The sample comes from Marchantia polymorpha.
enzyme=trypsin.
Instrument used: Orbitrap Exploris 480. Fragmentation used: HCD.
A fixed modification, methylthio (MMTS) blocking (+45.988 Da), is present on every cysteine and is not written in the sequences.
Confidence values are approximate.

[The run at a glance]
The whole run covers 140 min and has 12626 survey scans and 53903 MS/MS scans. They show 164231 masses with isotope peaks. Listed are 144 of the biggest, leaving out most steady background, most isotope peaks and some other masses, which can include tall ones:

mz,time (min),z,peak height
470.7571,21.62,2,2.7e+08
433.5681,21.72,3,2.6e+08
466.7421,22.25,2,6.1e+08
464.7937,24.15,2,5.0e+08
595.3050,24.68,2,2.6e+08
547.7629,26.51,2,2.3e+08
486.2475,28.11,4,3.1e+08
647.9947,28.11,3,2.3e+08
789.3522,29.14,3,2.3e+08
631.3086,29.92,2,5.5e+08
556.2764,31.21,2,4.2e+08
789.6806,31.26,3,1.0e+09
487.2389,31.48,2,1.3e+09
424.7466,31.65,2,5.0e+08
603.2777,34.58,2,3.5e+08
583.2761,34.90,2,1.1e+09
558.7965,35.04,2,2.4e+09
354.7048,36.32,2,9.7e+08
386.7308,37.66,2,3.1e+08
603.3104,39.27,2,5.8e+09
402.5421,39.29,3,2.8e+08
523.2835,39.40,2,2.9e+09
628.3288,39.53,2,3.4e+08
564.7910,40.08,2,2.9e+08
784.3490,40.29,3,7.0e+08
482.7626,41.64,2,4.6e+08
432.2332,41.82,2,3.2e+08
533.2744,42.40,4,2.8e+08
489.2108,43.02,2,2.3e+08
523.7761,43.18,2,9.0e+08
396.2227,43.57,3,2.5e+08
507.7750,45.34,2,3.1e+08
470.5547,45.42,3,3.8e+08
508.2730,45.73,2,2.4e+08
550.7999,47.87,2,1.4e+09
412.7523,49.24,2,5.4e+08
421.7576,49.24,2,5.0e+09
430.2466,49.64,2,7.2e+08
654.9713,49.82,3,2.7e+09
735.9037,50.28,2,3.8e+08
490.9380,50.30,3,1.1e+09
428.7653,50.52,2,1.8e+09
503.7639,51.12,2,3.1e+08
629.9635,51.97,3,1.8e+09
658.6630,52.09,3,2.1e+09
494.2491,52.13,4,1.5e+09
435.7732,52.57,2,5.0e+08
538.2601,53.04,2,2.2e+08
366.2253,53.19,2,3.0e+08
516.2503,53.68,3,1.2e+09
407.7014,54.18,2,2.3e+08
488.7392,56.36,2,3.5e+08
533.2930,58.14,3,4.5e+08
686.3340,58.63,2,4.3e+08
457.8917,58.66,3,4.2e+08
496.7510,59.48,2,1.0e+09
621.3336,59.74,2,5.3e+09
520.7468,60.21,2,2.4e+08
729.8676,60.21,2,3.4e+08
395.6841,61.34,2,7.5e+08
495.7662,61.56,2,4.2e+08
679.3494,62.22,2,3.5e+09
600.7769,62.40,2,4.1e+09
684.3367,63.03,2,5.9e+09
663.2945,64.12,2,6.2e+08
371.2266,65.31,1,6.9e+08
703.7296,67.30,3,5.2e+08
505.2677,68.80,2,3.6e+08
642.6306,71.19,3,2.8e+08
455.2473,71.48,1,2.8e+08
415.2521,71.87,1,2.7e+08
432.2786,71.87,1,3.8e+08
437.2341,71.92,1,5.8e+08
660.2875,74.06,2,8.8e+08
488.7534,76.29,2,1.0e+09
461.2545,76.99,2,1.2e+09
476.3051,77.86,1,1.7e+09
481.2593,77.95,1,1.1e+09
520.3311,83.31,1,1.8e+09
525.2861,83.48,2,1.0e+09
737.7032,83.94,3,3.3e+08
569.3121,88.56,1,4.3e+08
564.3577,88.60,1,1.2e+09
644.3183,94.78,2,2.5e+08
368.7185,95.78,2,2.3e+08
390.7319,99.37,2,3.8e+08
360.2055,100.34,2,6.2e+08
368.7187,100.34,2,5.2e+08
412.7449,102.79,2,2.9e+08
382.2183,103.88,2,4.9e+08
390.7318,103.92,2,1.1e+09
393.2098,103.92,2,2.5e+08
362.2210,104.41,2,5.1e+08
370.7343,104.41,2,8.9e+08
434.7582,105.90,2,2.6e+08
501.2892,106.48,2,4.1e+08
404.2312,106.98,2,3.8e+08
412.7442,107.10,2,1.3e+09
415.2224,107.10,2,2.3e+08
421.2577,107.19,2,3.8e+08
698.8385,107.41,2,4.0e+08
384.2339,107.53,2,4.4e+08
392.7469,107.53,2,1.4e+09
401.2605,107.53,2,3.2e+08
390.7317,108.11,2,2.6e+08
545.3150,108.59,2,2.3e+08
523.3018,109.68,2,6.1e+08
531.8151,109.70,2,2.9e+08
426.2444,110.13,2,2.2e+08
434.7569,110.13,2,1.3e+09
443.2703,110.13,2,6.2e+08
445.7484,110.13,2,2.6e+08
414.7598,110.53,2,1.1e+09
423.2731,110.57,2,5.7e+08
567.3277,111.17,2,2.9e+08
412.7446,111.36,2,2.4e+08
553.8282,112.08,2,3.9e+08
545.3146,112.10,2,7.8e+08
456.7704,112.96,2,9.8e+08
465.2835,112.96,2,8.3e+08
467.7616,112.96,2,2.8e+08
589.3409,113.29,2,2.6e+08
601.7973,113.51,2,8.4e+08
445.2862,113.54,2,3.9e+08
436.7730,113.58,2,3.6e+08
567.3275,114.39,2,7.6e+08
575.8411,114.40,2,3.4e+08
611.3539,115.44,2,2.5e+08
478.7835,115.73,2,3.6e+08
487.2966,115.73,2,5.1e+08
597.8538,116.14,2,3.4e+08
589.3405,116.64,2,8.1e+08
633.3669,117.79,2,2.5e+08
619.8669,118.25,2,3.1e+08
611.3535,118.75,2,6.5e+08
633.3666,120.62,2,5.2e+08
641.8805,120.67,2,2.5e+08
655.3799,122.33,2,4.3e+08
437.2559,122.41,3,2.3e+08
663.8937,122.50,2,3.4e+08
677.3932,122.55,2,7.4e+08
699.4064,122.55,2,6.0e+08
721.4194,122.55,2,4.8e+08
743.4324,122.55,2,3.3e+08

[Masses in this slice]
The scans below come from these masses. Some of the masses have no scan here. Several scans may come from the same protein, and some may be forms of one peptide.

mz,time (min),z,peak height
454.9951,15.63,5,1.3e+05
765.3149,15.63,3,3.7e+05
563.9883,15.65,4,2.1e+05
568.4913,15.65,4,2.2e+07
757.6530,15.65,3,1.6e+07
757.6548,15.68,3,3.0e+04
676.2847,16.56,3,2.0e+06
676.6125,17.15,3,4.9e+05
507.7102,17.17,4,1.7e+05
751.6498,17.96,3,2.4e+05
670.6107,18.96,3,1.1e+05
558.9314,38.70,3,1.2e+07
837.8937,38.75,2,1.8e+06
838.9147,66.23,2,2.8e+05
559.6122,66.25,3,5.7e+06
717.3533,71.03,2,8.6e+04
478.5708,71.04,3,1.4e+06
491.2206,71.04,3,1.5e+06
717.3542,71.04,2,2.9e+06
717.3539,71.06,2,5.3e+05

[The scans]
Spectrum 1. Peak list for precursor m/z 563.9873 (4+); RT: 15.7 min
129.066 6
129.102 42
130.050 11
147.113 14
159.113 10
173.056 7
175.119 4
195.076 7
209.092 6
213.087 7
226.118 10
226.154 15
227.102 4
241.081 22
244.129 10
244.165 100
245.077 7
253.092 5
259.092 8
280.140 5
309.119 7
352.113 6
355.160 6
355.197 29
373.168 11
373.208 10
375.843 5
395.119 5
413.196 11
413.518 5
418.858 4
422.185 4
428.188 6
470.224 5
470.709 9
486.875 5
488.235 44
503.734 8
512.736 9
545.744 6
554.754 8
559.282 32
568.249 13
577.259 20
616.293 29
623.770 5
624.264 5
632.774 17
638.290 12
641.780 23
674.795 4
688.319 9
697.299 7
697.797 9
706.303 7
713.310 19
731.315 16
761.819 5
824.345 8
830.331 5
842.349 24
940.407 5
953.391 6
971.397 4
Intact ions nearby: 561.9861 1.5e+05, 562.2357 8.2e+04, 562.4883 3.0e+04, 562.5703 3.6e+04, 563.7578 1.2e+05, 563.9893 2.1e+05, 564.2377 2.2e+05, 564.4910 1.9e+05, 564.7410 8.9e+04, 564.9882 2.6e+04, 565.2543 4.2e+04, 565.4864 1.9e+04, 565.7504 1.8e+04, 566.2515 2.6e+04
Ions assigned: 147.113: y1 +K; 244.165: y2 +P; 373.208: y3 +E; 488.235: y4 +D; 280.140: y5++ +A; 616.293: y6 +G; 713.310: y7 +N[Ammonia-loss]; 842.349: y8 +E; 971.397: y9 +E; 244.129: b2 +DK; 373.168: b3 +E; 638.290: b5 +QH; 512.736: b8++ +KEE; 577.259: b9++ +E; 641.780: b10++ +E; 428.188: b10+++; 706.303: b11++ +E; 129.102: y1-H2O; 226.154: y2-H2O; 355.197: y3-H2O; 470.224: y4-H2O; 824.345: y8-H2O; 953.391: y9-H2O; 226.118: b2-H2O; 227.102: b2-NH3; 355.160: b3-H2O; 503.734: b8-H2O++; 568.249: b9-H2O++; 632.774: b10-H2O++; 697.299: b11-H2O++; 761.819: b12-H2O++; 129.066: int GA; 241.081: int EE-H2O; 245.077: int DE; 259.092: int EE; 697.797: b11-H2O++ iso1
Top candidate: DKEQHKEEEEEEN[Ammonia-loss]GADEPK, leaning, 75%

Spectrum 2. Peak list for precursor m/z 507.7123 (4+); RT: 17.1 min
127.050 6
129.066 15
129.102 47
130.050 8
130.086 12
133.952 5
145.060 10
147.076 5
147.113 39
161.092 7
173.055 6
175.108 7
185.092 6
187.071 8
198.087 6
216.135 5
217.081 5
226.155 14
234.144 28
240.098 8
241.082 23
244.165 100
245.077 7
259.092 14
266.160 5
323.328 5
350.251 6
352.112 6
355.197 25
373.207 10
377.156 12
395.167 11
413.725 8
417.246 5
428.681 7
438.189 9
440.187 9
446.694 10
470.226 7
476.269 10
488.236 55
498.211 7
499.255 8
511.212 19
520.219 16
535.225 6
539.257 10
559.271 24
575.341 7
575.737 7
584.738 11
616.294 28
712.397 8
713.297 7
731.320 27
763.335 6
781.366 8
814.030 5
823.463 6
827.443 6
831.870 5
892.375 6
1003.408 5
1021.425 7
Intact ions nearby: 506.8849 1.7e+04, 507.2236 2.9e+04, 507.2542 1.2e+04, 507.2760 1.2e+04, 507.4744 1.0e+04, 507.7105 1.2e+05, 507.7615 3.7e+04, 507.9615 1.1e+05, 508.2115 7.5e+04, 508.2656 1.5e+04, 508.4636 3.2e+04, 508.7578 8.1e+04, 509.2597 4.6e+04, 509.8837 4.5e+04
Ions assigned: 147.113: y1 +K; 244.165: y2 +P; 373.207: y3 +E; 488.236: y4 +D; 559.271: y5 +A; 616.294: y6 +G; 731.320: y7 +N[Deamidated]; 395.167: b3 +EQH; 198.087: b3++; 520.219: b8++; 584.738: b9++ +E; 129.102: y1-H2O; 130.086: y1-NH3; 226.155: y2-H2O; 355.197: y3-H2O; 470.226: y4-H2O; 240.098: b2-H2O; 241.082: b2-NH3; 377.156: b3-H2O; 763.335: b6-H2O; 892.375: b7-H2O; 446.694: b7-H2O++; 1021.425: b8-H2O; 511.212: b8-H2O++; 575.737: b9-H2O++; 129.066: int GA; 145.060: int N[Deamidated]G-CO; 173.055: int N[Deamidated]G; 187.071: int AD; 217.081: int EN[Deamidated]-CO; 245.077: int EN[Deamidated]; 259.092: int EE; 266.160: int HK
Top candidate: EQHKEEEEEEN[Deamidated]GADEPK, fairly confident, 90%

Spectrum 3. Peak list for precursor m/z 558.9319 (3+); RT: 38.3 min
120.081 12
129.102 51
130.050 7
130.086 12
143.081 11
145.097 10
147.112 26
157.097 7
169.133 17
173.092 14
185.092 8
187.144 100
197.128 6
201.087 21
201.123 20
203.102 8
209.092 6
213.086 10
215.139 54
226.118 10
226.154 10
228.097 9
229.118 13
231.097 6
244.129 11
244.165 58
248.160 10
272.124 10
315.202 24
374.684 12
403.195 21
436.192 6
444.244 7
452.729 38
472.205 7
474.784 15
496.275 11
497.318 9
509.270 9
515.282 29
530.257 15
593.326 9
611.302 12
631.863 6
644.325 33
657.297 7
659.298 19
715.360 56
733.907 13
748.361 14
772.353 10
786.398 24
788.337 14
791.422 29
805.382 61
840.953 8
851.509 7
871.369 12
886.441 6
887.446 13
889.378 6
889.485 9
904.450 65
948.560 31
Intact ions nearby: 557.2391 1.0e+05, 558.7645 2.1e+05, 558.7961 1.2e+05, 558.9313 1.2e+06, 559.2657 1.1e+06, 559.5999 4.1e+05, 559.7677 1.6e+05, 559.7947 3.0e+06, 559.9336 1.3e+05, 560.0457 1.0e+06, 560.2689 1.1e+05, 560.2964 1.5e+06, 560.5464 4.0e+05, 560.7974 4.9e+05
Ions assigned: 147.112: y1 +K; 244.165: y2 +P; 315.202: y3 +A; 444.244: y4 +E; 515.282: y5 +A; 644.325: y6 +E; 715.360: y7 +A; 786.398: y8 +A; 887.446: y9 +T; 244.129: b2 +DK; 530.257: b6; 659.298: b7 +E; 788.337: b8 +E; 129.102: y1-H2O; 130.086: y1-NH3; 226.154: y2-H2O; 226.118: b2-H2O; 871.369: b9-H2O; 436.192: b9-H2O++; 472.205: b10-NH3++; 272.124: int AAE
Top candidate: DKSAGAEETAAEAEAPK, confident, 99%

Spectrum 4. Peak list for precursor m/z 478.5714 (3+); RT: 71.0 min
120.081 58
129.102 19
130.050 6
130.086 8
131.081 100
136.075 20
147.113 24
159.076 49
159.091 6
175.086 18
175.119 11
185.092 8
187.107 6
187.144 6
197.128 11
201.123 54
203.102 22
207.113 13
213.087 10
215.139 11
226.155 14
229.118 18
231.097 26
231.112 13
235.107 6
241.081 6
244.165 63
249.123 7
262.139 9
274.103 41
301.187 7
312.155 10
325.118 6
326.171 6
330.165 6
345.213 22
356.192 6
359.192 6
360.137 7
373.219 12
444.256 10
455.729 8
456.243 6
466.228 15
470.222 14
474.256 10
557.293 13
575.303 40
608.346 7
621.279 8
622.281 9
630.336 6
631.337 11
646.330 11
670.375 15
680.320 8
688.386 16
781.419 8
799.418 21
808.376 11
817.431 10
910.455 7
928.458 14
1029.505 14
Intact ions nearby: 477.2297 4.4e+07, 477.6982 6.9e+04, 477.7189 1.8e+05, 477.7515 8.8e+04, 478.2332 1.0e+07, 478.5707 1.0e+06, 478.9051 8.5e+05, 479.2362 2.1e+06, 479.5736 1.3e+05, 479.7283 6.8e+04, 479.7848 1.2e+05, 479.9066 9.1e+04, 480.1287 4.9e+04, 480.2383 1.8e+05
Ions assigned: 147.113: y1 +K; 244.165: y2 +P; 345.213: y3 +T; 474.256: y4 +E; 575.303: y5 +T; 688.386: y6 +L; 817.431: y7 +E; 159.076: b2 +SA; 274.103: b3 +D; 129.102: y1-H2O; 130.086: y1-NH3; 226.155: y2-H2O; 456.243: y4-H2O; 229.118: y4-NH3++; 557.293: y5-H2O; 670.375: y6-H2O; 799.418: y7-H2O; 928.458: y8-H2O; 1029.505: y9-H2O; 470.222: b5-H2O; 131.081: a2; 187.144: int LT-CO; 197.128: int LT-H2O; 203.102: int TE-CO; 213.087: int TE-H2O; 215.139: int LT; 231.097: int TE; 312.155: int DLT-H2O; 330.165: int DLT; 360.137: int TEE
Top candidate: SADLTEELTETPK, confident, 99%

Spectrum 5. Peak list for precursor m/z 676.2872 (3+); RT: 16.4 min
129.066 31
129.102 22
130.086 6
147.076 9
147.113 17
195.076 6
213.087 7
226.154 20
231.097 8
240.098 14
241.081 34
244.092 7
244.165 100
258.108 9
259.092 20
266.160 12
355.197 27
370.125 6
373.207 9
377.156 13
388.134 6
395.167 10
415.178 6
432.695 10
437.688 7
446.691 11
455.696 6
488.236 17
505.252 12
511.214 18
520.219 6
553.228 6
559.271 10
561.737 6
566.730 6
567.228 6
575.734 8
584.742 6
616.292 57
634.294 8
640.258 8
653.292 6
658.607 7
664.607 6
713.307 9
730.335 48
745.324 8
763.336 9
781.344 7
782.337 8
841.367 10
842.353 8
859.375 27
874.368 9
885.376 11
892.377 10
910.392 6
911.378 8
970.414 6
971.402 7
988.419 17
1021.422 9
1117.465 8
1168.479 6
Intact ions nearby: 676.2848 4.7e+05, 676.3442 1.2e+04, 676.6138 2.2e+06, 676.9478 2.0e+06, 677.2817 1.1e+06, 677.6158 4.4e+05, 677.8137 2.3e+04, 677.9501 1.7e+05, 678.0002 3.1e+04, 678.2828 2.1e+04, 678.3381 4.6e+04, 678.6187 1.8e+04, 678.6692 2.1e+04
Against scan 2, this peptide measures about 0.98 Da lighter. The peaks in common include that scan's b8++, b9++, y1, y2, y3, y4, y5 and y6. Shifted by that mass: that scan's y7 to 730.335.
Ions assigned: 147.113: y1 +K; 244.165: y2 +P; 373.207: y3 +E; 488.236: y4 +D; 559.271: y5 +A; 616.292: y6 +G; 730.335: y7 +N; 859.375: y8 +E; 988.419: y9 +E; 1117.465: y10 +E; 885.376: y15++; 258.108: b2 +EQ; 395.167: b3 +H; 781.344: b6 +KEE; 910.392: b7 +E; 455.696: b7++; 520.219: b8++ +E; 1168.479: b9 +E; 584.742: b9++; 129.102: y1-H2O; 130.086: y1-NH3; 226.154: y2-H2O; 355.197: y3-H2O; 713.307: y7-NH3; 841.367: y8-H2O; 842.353: y8-NH3; 970.414: y9-H2O; 971.402: y9-NH3; 240.098: b2-H2O; 241.081: b2-NH3; 377.156: b3-H2O; 505.252: b4-H2O; 634.294: b5-H2O; 763.336: b6-H2O; 892.377: b7-H2O; 446.691: b7-H2O++; 1021.422: b8-H2O; 511.214: b8-H2O++; 575.734: b9-H2O++; 640.258: b10-H2O++; 129.066: int GA; 231.097: int EE-CO; 244.092: int EN; 259.092: int EE; 266.160: int HK; 370.125: int EEE-H2O; 388.134: int EEE
Top candidate: EQHKEEEEEENGADEPK, confident, 99%

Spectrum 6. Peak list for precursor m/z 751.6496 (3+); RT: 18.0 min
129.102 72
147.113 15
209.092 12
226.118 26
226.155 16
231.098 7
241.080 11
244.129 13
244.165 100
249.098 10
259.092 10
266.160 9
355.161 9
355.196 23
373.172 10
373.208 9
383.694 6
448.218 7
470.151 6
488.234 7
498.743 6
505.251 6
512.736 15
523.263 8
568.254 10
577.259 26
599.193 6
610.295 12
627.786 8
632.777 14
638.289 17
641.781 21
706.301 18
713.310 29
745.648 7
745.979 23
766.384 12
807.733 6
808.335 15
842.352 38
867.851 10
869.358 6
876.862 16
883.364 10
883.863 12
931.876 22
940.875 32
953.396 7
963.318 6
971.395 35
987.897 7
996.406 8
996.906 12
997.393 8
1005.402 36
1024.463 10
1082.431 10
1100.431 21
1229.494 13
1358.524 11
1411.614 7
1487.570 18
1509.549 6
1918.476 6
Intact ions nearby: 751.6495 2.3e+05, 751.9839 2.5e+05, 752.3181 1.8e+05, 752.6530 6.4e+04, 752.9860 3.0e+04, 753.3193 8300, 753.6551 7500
Against scan 5, the neutral mass is about 226.09 Da heavier. Shared peaks include scan 5's y1, y2, y3 and y4.
Ions assigned: 147.113: y1 +K; 244.165: y2 +P; 373.208: y3 +E; 488.234: y4 +D; 713.310: y7 +N[Ammonia-loss]GA; 842.352: y8 +E; 971.395: y9 +E; 1100.431: y10 +E; 1358.524: y12 +EE; 1487.570: y13 +E; 808.335: y14++ +K; 876.862: y15++ +H; 244.129: b2 +DK; 373.172: b3 +E; 638.289: b5 +QH; 766.384: b6 +K; 383.694: b6++; 448.218: b7++ +E; 1024.463: b8 +E; 512.736: b8++; 577.259: b9++ +E; 641.781: b10++ +E; 706.301: b11++ +E; 883.364: b15++; 940.875: b16++ +D; 1005.402: b17++ +E; 129.102: y1-H2O; 226.155: y2-H2O; 355.196: y3-H2O; 1082.431: y10-H2O; 867.851: y15-H2O++; 996.906: y17-NH3++; 226.118: b2-H2O; 355.161: b3-H2O; 568.254: b9-H2O++; 632.777: b10-H2O++; 931.876: b16-H2O++; 610.295: a5; 745.648: p-H2O+++; 745.979: p-NH3+++; 231.098: int EE-CO; 241.080: int EE-H2O; 259.092: int EE; 266.160: int HK; 523.263: int KEQH; 883.863: b15++ iso1
Top candidate: DKEQHKEEEEEEN[Ammonia-loss]GADEPK, leaning, 70%

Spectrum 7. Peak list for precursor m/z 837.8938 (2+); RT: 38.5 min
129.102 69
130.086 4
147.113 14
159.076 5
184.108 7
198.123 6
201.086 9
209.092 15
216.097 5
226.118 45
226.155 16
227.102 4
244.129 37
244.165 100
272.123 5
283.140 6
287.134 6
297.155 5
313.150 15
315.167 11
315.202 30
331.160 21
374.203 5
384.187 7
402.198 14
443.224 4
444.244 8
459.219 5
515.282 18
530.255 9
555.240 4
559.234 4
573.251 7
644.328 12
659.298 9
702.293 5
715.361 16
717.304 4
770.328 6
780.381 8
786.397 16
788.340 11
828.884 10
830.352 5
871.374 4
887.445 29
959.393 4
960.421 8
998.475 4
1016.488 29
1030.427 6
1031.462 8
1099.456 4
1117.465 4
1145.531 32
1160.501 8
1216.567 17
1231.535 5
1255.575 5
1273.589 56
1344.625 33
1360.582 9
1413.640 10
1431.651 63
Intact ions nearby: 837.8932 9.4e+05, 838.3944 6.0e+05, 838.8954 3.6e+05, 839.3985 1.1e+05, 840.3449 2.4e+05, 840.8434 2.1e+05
The same neutral mass as scan 3, in a different charge state and at about the same time. Shared peaks include that scan's y2, y3, y4, y5, y6, y7, y8 and y9.
Ions assigned: 147.113: y1 +K; 244.165: y2 +P; 315.202: y3 +A; 444.244: y4 +E; 515.282: y5 +A; 644.328: y6 +E; 715.361: y7 +A; 786.397: y8 +A; 887.445: y9 +T; 1016.488: y10 +E; 1145.531: y11 +E; 1216.567: y12 +A; 1273.589: y13 +G; 1344.625: y14 +A; 780.381: y16++ +KS; 244.129: b2 +DK; 331.160: b3 +S; 402.198: b4 +A; 459.219: b5 +G; 530.255: b6 +A; 659.298: b7 +E; 788.340: b8 +E; 960.421: b10 +TA; 1031.462: b11 +A; 1160.501: b12 +E; 1231.535: b13 +A; 1360.582: b14 +E; 129.102: y1-H2O; 130.086: y1-NH3; 226.155: y2-H2O; 998.475: y10-H2O; 1255.575: y13-H2O; 226.118: b2-H2O; 227.102: b2-NH3; 313.150: b3-H2O; 384.187: b4-H2O; 770.328: b8-H2O; 871.374: b9-H2O; 374.203: a4; 828.884: p-H2O++; 159.076: int SA; 201.086: int AE; 216.097: int SAG; 272.123: int AAE; 287.134: int SAGA
Top candidate: DKSAGAEETAAEAEAPK, confident, 99%

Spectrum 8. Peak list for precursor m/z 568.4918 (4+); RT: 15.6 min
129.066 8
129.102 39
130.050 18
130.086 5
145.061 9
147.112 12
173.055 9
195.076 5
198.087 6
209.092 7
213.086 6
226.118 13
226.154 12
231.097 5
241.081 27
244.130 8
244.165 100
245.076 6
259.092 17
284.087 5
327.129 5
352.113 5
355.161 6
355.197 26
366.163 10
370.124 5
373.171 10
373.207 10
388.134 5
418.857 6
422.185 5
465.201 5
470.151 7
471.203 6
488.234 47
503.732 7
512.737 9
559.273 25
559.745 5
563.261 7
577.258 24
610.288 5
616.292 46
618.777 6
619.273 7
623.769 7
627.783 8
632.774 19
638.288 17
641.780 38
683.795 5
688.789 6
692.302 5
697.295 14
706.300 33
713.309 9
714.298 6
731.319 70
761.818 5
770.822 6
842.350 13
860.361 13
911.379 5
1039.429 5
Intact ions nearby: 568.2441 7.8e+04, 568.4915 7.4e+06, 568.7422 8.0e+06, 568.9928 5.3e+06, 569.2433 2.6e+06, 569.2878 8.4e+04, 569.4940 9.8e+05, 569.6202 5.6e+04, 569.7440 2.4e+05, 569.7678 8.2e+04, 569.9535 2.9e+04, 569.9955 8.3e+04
Compared with scan 2, the neutral mass is about 243.12 Da heavier. Recurring here: scan 2's y1, y2, y3, y4, y5, y6 and y7. Moved by the same mass, divided by the ion's charge: that scan's b3 to 638.288 (b5 here), b8++ to 641.780 (b10++ here), b9++ to 706.300 (b11++ here).
Ions assigned: 147.112: y1 +K; 244.165: y2 +P; 373.207: y3 +E; 488.234: y4 +D; 559.273: y5 +A; 616.292: y6 +G; 731.319: y7 +N[Deamidated]; 366.163: y7++; 860.361: y8 +E; 244.130: b2 +DK; 373.171: b3 +E; 638.288: b5 +QH; 512.737: b8++ +KEE; 577.258: b9++ +E; 641.780: b10++ +E; 706.300: b11++ +E; 471.203: b11+++; 770.822: b12++ +E; 129.102: y1-H2O; 130.086: y1-NH3; 226.154: y2-H2O; 355.197: y3-H2O; 713.309: y7-H2O; 714.298: y7-NH3; 842.350: y8-H2O; 226.118: b2-H2O; 355.161: b3-H2O; 503.732: b8-H2O++; 632.774: b10-H2O++; 697.295: b11-H2O++; 761.818: b12-H2O++; 129.066: int GA; 145.061: int N[Deamidated]G-CO; 173.055: int N[Deamidated]G; 231.097: int EE-CO; 241.081: int EE-H2O; 245.076: int EN[Deamidated]; 259.092: int EE; 370.124: int EEE-H2O; 388.134: int EEE
Top candidate: DKEQHKEEEEEEN[Deamidated]GADEPK, confident, 99%

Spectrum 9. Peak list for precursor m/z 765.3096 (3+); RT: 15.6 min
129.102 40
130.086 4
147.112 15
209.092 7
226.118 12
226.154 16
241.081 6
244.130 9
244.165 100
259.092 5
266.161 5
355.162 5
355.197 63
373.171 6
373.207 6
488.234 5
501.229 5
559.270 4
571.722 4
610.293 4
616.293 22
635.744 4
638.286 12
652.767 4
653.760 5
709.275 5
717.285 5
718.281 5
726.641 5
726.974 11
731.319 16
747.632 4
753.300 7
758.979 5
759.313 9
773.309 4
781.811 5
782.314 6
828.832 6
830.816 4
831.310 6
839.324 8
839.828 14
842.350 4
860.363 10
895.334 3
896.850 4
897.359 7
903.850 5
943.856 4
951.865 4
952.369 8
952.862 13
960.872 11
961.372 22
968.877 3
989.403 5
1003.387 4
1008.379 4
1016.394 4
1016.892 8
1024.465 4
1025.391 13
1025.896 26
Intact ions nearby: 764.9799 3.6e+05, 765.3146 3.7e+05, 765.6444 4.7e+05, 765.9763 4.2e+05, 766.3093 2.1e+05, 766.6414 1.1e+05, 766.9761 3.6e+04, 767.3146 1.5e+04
Ions assigned: none
Top candidate: no confident match

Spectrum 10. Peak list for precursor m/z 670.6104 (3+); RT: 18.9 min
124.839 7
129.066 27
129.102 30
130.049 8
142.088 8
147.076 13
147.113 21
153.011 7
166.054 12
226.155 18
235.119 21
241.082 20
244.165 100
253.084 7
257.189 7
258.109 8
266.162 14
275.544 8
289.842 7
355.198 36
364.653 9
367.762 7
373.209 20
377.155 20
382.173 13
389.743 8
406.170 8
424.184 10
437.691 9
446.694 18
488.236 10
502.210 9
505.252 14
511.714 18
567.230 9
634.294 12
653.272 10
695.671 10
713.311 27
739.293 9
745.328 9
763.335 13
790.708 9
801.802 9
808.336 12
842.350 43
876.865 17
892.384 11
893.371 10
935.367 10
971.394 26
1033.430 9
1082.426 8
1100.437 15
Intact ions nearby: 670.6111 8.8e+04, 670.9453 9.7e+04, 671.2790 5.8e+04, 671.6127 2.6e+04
Against scan 5, the neutral mass is about 17.03 Da lighter. Recurring here: that scan's b2, y1, y2, y3 and y4. Shifted by that mass, divided by the ion's charge: scan 5's y7 to 713.311, y8 to 842.350, y9 to 971.394, y10 to 1100.437, y15++ to 876.865.
Ions assigned: 147.113: y1 +K; 244.165: y2 +P; 373.209: y3 +E; 488.236: y4 +D; 713.311: y7 +N[Ammonia-loss]GA; 842.350: y8 +E; 971.394: y9 +E; 1100.437: y10 +E; 808.336: y14++; 876.865: y15++ +H; 258.109: b2 +EQ; 129.102: y1-H2O; 226.155: y2-H2O; 355.198: y3-H2O; 1082.426: y10-H2O; 241.082: b2-NH3; 377.155: b3-H2O; 505.252: b4-H2O; 634.294: b5-H2O; 763.335: b6-H2O; 382.173: b6-H2O++; 892.384: b7-H2O; 893.371: b7-NH3; 446.694: b7-H2O++; 511.714: b8-NH3++; 129.066: int GA; 266.162: int HK
Top candidate: EQHKEEEEEEN[Ammonia-loss]GADEPK, leaning, 70%

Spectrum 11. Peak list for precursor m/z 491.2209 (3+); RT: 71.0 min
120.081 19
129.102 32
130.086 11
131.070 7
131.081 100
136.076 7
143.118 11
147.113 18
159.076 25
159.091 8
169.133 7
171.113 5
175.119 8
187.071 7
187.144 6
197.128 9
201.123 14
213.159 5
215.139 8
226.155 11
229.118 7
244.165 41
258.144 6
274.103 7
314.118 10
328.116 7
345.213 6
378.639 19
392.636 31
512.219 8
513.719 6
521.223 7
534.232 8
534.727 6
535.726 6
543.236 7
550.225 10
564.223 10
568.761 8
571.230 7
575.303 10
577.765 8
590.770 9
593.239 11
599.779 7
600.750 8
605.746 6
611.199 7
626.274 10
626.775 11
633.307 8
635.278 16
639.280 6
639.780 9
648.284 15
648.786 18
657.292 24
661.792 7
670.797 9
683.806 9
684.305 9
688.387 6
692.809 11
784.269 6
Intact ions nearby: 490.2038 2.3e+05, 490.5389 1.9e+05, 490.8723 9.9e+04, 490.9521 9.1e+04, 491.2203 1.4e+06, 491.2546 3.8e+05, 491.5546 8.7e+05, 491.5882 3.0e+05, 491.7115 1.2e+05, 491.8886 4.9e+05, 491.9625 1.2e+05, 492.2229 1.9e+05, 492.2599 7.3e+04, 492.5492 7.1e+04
Compared with scan 4, this peptide measures about 37.95 Da heavier. Recurring here: that scan's b2, b3, y1, y2, y3, y5 and y6.
Ions assigned: 147.113: y1 +K; 244.165: y2 +P; 345.213: y3 +T; 575.303: y5 +TE; 688.387: y6 +L; 543.236: y9++ +TE[Cation:Ca]E; 599.779: y10++ +L; 657.292: y11++ +D; 692.809: y12++ +A; 159.076: b2 +SA; 274.103: b3 +D; 784.269: b7; 129.102: y1-H2O; 130.086: y1-NH3; 226.155: y2-H2O; 229.118: y4-NH3++; 534.232: y9-H2O++; 534.727: y9-NH3++; 590.770: y10-H2O++; 648.284: y11-H2O++; 683.806: y12-H2O++; 131.081: a2; 187.071: int AD; 187.144: int LT-CO; 197.128: int LT-H2O; 215.139: int LT; 648.786: y11-H2O++ iso1; 684.305: y12-H2O++ iso1
Top candidate: SADLTEELTETPK and a calcium ion in place of two protons (+37.947 Da), position not fixed by the fragments, fairly confident, 90%

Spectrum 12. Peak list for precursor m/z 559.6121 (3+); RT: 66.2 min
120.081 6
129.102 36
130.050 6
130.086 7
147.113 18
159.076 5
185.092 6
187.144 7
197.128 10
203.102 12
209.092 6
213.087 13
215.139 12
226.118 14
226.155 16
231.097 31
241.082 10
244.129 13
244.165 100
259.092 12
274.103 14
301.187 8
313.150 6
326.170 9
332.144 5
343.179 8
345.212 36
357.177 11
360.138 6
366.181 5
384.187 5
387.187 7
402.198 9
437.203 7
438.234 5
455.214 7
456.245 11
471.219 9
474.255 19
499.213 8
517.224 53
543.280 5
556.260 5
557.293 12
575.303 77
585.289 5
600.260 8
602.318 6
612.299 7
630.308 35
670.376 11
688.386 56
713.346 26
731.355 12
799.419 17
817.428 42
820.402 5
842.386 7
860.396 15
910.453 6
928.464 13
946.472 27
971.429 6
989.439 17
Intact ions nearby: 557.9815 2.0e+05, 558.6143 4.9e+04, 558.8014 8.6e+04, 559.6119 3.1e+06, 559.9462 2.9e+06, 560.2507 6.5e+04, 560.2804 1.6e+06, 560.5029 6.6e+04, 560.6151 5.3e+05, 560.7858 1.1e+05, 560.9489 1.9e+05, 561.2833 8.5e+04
Against scan 4, the neutral mass is about 243.12 Da heavier. The peaks in common include scan 4's y1, y2, y3, y4, y5, y6 and y7. Shifted by that mass: scan 4's b2 to 402.198 (b4 here), b3 to 517.224 (b5 here).
Ions assigned: 147.113: y1 +K; 244.165: y2 +P; 345.212: y3 +T; 474.255: y4 +E; 575.303: y5 +T; 688.386: y6 +L; 817.428: y7 +E; 946.472: y8 +E; 244.129: b2 +DK; 402.198: b4 +SA; 517.224: b5 +D; 630.308: b6 +L; 731.355: b7 +T; 366.181: b7++; 860.396: b8 +E; 989.439: b9 +E; 129.102: y1-H2O; 130.086: y1-NH3; 226.155: y2-H2O; 456.245: y4-H2O; 557.293: y5-H2O; 670.376: y6-H2O; 799.419: y7-H2O; 928.464: y8-H2O; 226.118: b2-H2O; 313.150: b3-H2O; 384.187: b4-H2O; 499.213: b5-H2O; 612.299: b6-H2O; 713.346: b7-H2O; 357.177: b7-H2O++; 842.386: b8-H2O; 971.429: b9-H2O; 602.318: a6; 159.076: int SA; 187.144: int LT-CO; 197.128: int LT-H2O; 203.102: int TE-CO; 213.087: int TE-H2O; 215.139: int LT; 231.097: int TE; 241.082: int EE-H2O; 259.092: int EE; 274.103: int SAD; 332.144: int TET; 360.138: int TEE; 387.187: int SADL
Top candidate: DKSADLTEELTETPK, confident, 99%

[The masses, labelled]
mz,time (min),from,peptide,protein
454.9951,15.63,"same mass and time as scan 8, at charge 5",DKEQHKEEEEEEN[Deamidated]GADEPK,Uncharacterized protein (A0A176W938)
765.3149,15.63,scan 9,unlabelled,-
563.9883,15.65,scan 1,DKEQHKEEEEEEN[Ammonia-loss]GADEPK (uncertain),"Uncharacterized protein (A0A176W938), if the peptide is right"
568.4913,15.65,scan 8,DKEQHKEEEEEEN[Deamidated]GADEPK,Uncharacterized protein (A0A176W938)
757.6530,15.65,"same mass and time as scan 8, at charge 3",DKEQHKEEEEEEN[Deamidated]GADEPK,Uncharacterized protein (A0A176W938)
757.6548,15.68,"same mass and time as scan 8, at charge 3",DKEQHKEEEEEEN[Deamidated]GADEPK,Uncharacterized protein (A0A176W938)
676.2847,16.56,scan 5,EQHKEEEEEENGADEPK,Uncharacterized protein (A0A176W938)
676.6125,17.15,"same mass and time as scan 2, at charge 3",EQHKEEEEEEN[Deamidated]GADEPK,Uncharacterized protein (A0A176W938)
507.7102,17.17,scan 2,EQHKEEEEEEN[Deamidated]GADEPK,Uncharacterized protein (A0A176W938)
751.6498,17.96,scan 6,DKEQHKEEEEEEN[Ammonia-loss]GADEPK (uncertain),"Uncharacterized protein (A0A176W938), if the peptide is right"
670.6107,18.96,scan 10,EQHKEEEEEEN[Ammonia-loss]GADEPK (uncertain),"Uncharacterized protein (A0A176W938), if the peptide is right"
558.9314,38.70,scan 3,DKSAGAEETAAEAEAPK,Uncharacterized protein (A0A176W938)
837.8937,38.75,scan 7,DKSAGAEETAAEAEAPK,Uncharacterized protein (A0A176W938)
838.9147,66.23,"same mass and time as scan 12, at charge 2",DKSADLTEELTETPK,Uncharacterized protein (A0A176W938)
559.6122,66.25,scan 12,DKSADLTEELTETPK,Uncharacterized protein (A0A176W938)
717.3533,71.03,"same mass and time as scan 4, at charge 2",SADLTEELTETPK,Uncharacterized protein (A0A176W938)
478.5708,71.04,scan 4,SADLTEELTETPK,Uncharacterized protein (A0A176W938)
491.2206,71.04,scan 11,"SADLTEELTETPK and a calcium ion in place of two protons (+37.947 Da), position not fixed by the fragments",Uncharacterized protein (A0A176W938)
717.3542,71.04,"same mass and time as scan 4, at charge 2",SADLTEELTETPK,Uncharacterized protein (A0A176W938)
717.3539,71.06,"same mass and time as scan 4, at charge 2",SADLTEELTETPK,Uncharacterized protein (A0A176W938)

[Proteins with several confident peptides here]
- Scans 2, 3, 4, 5, 7, 8, 11 and 12: 5 peptides of Uncharacterized protein (AXG93_4486s1110, A0A176W938). These scans cover residues 479-497, 506-520 and 528-544 of its 557 residues. Scans 1, 6 and 10 may belong here too.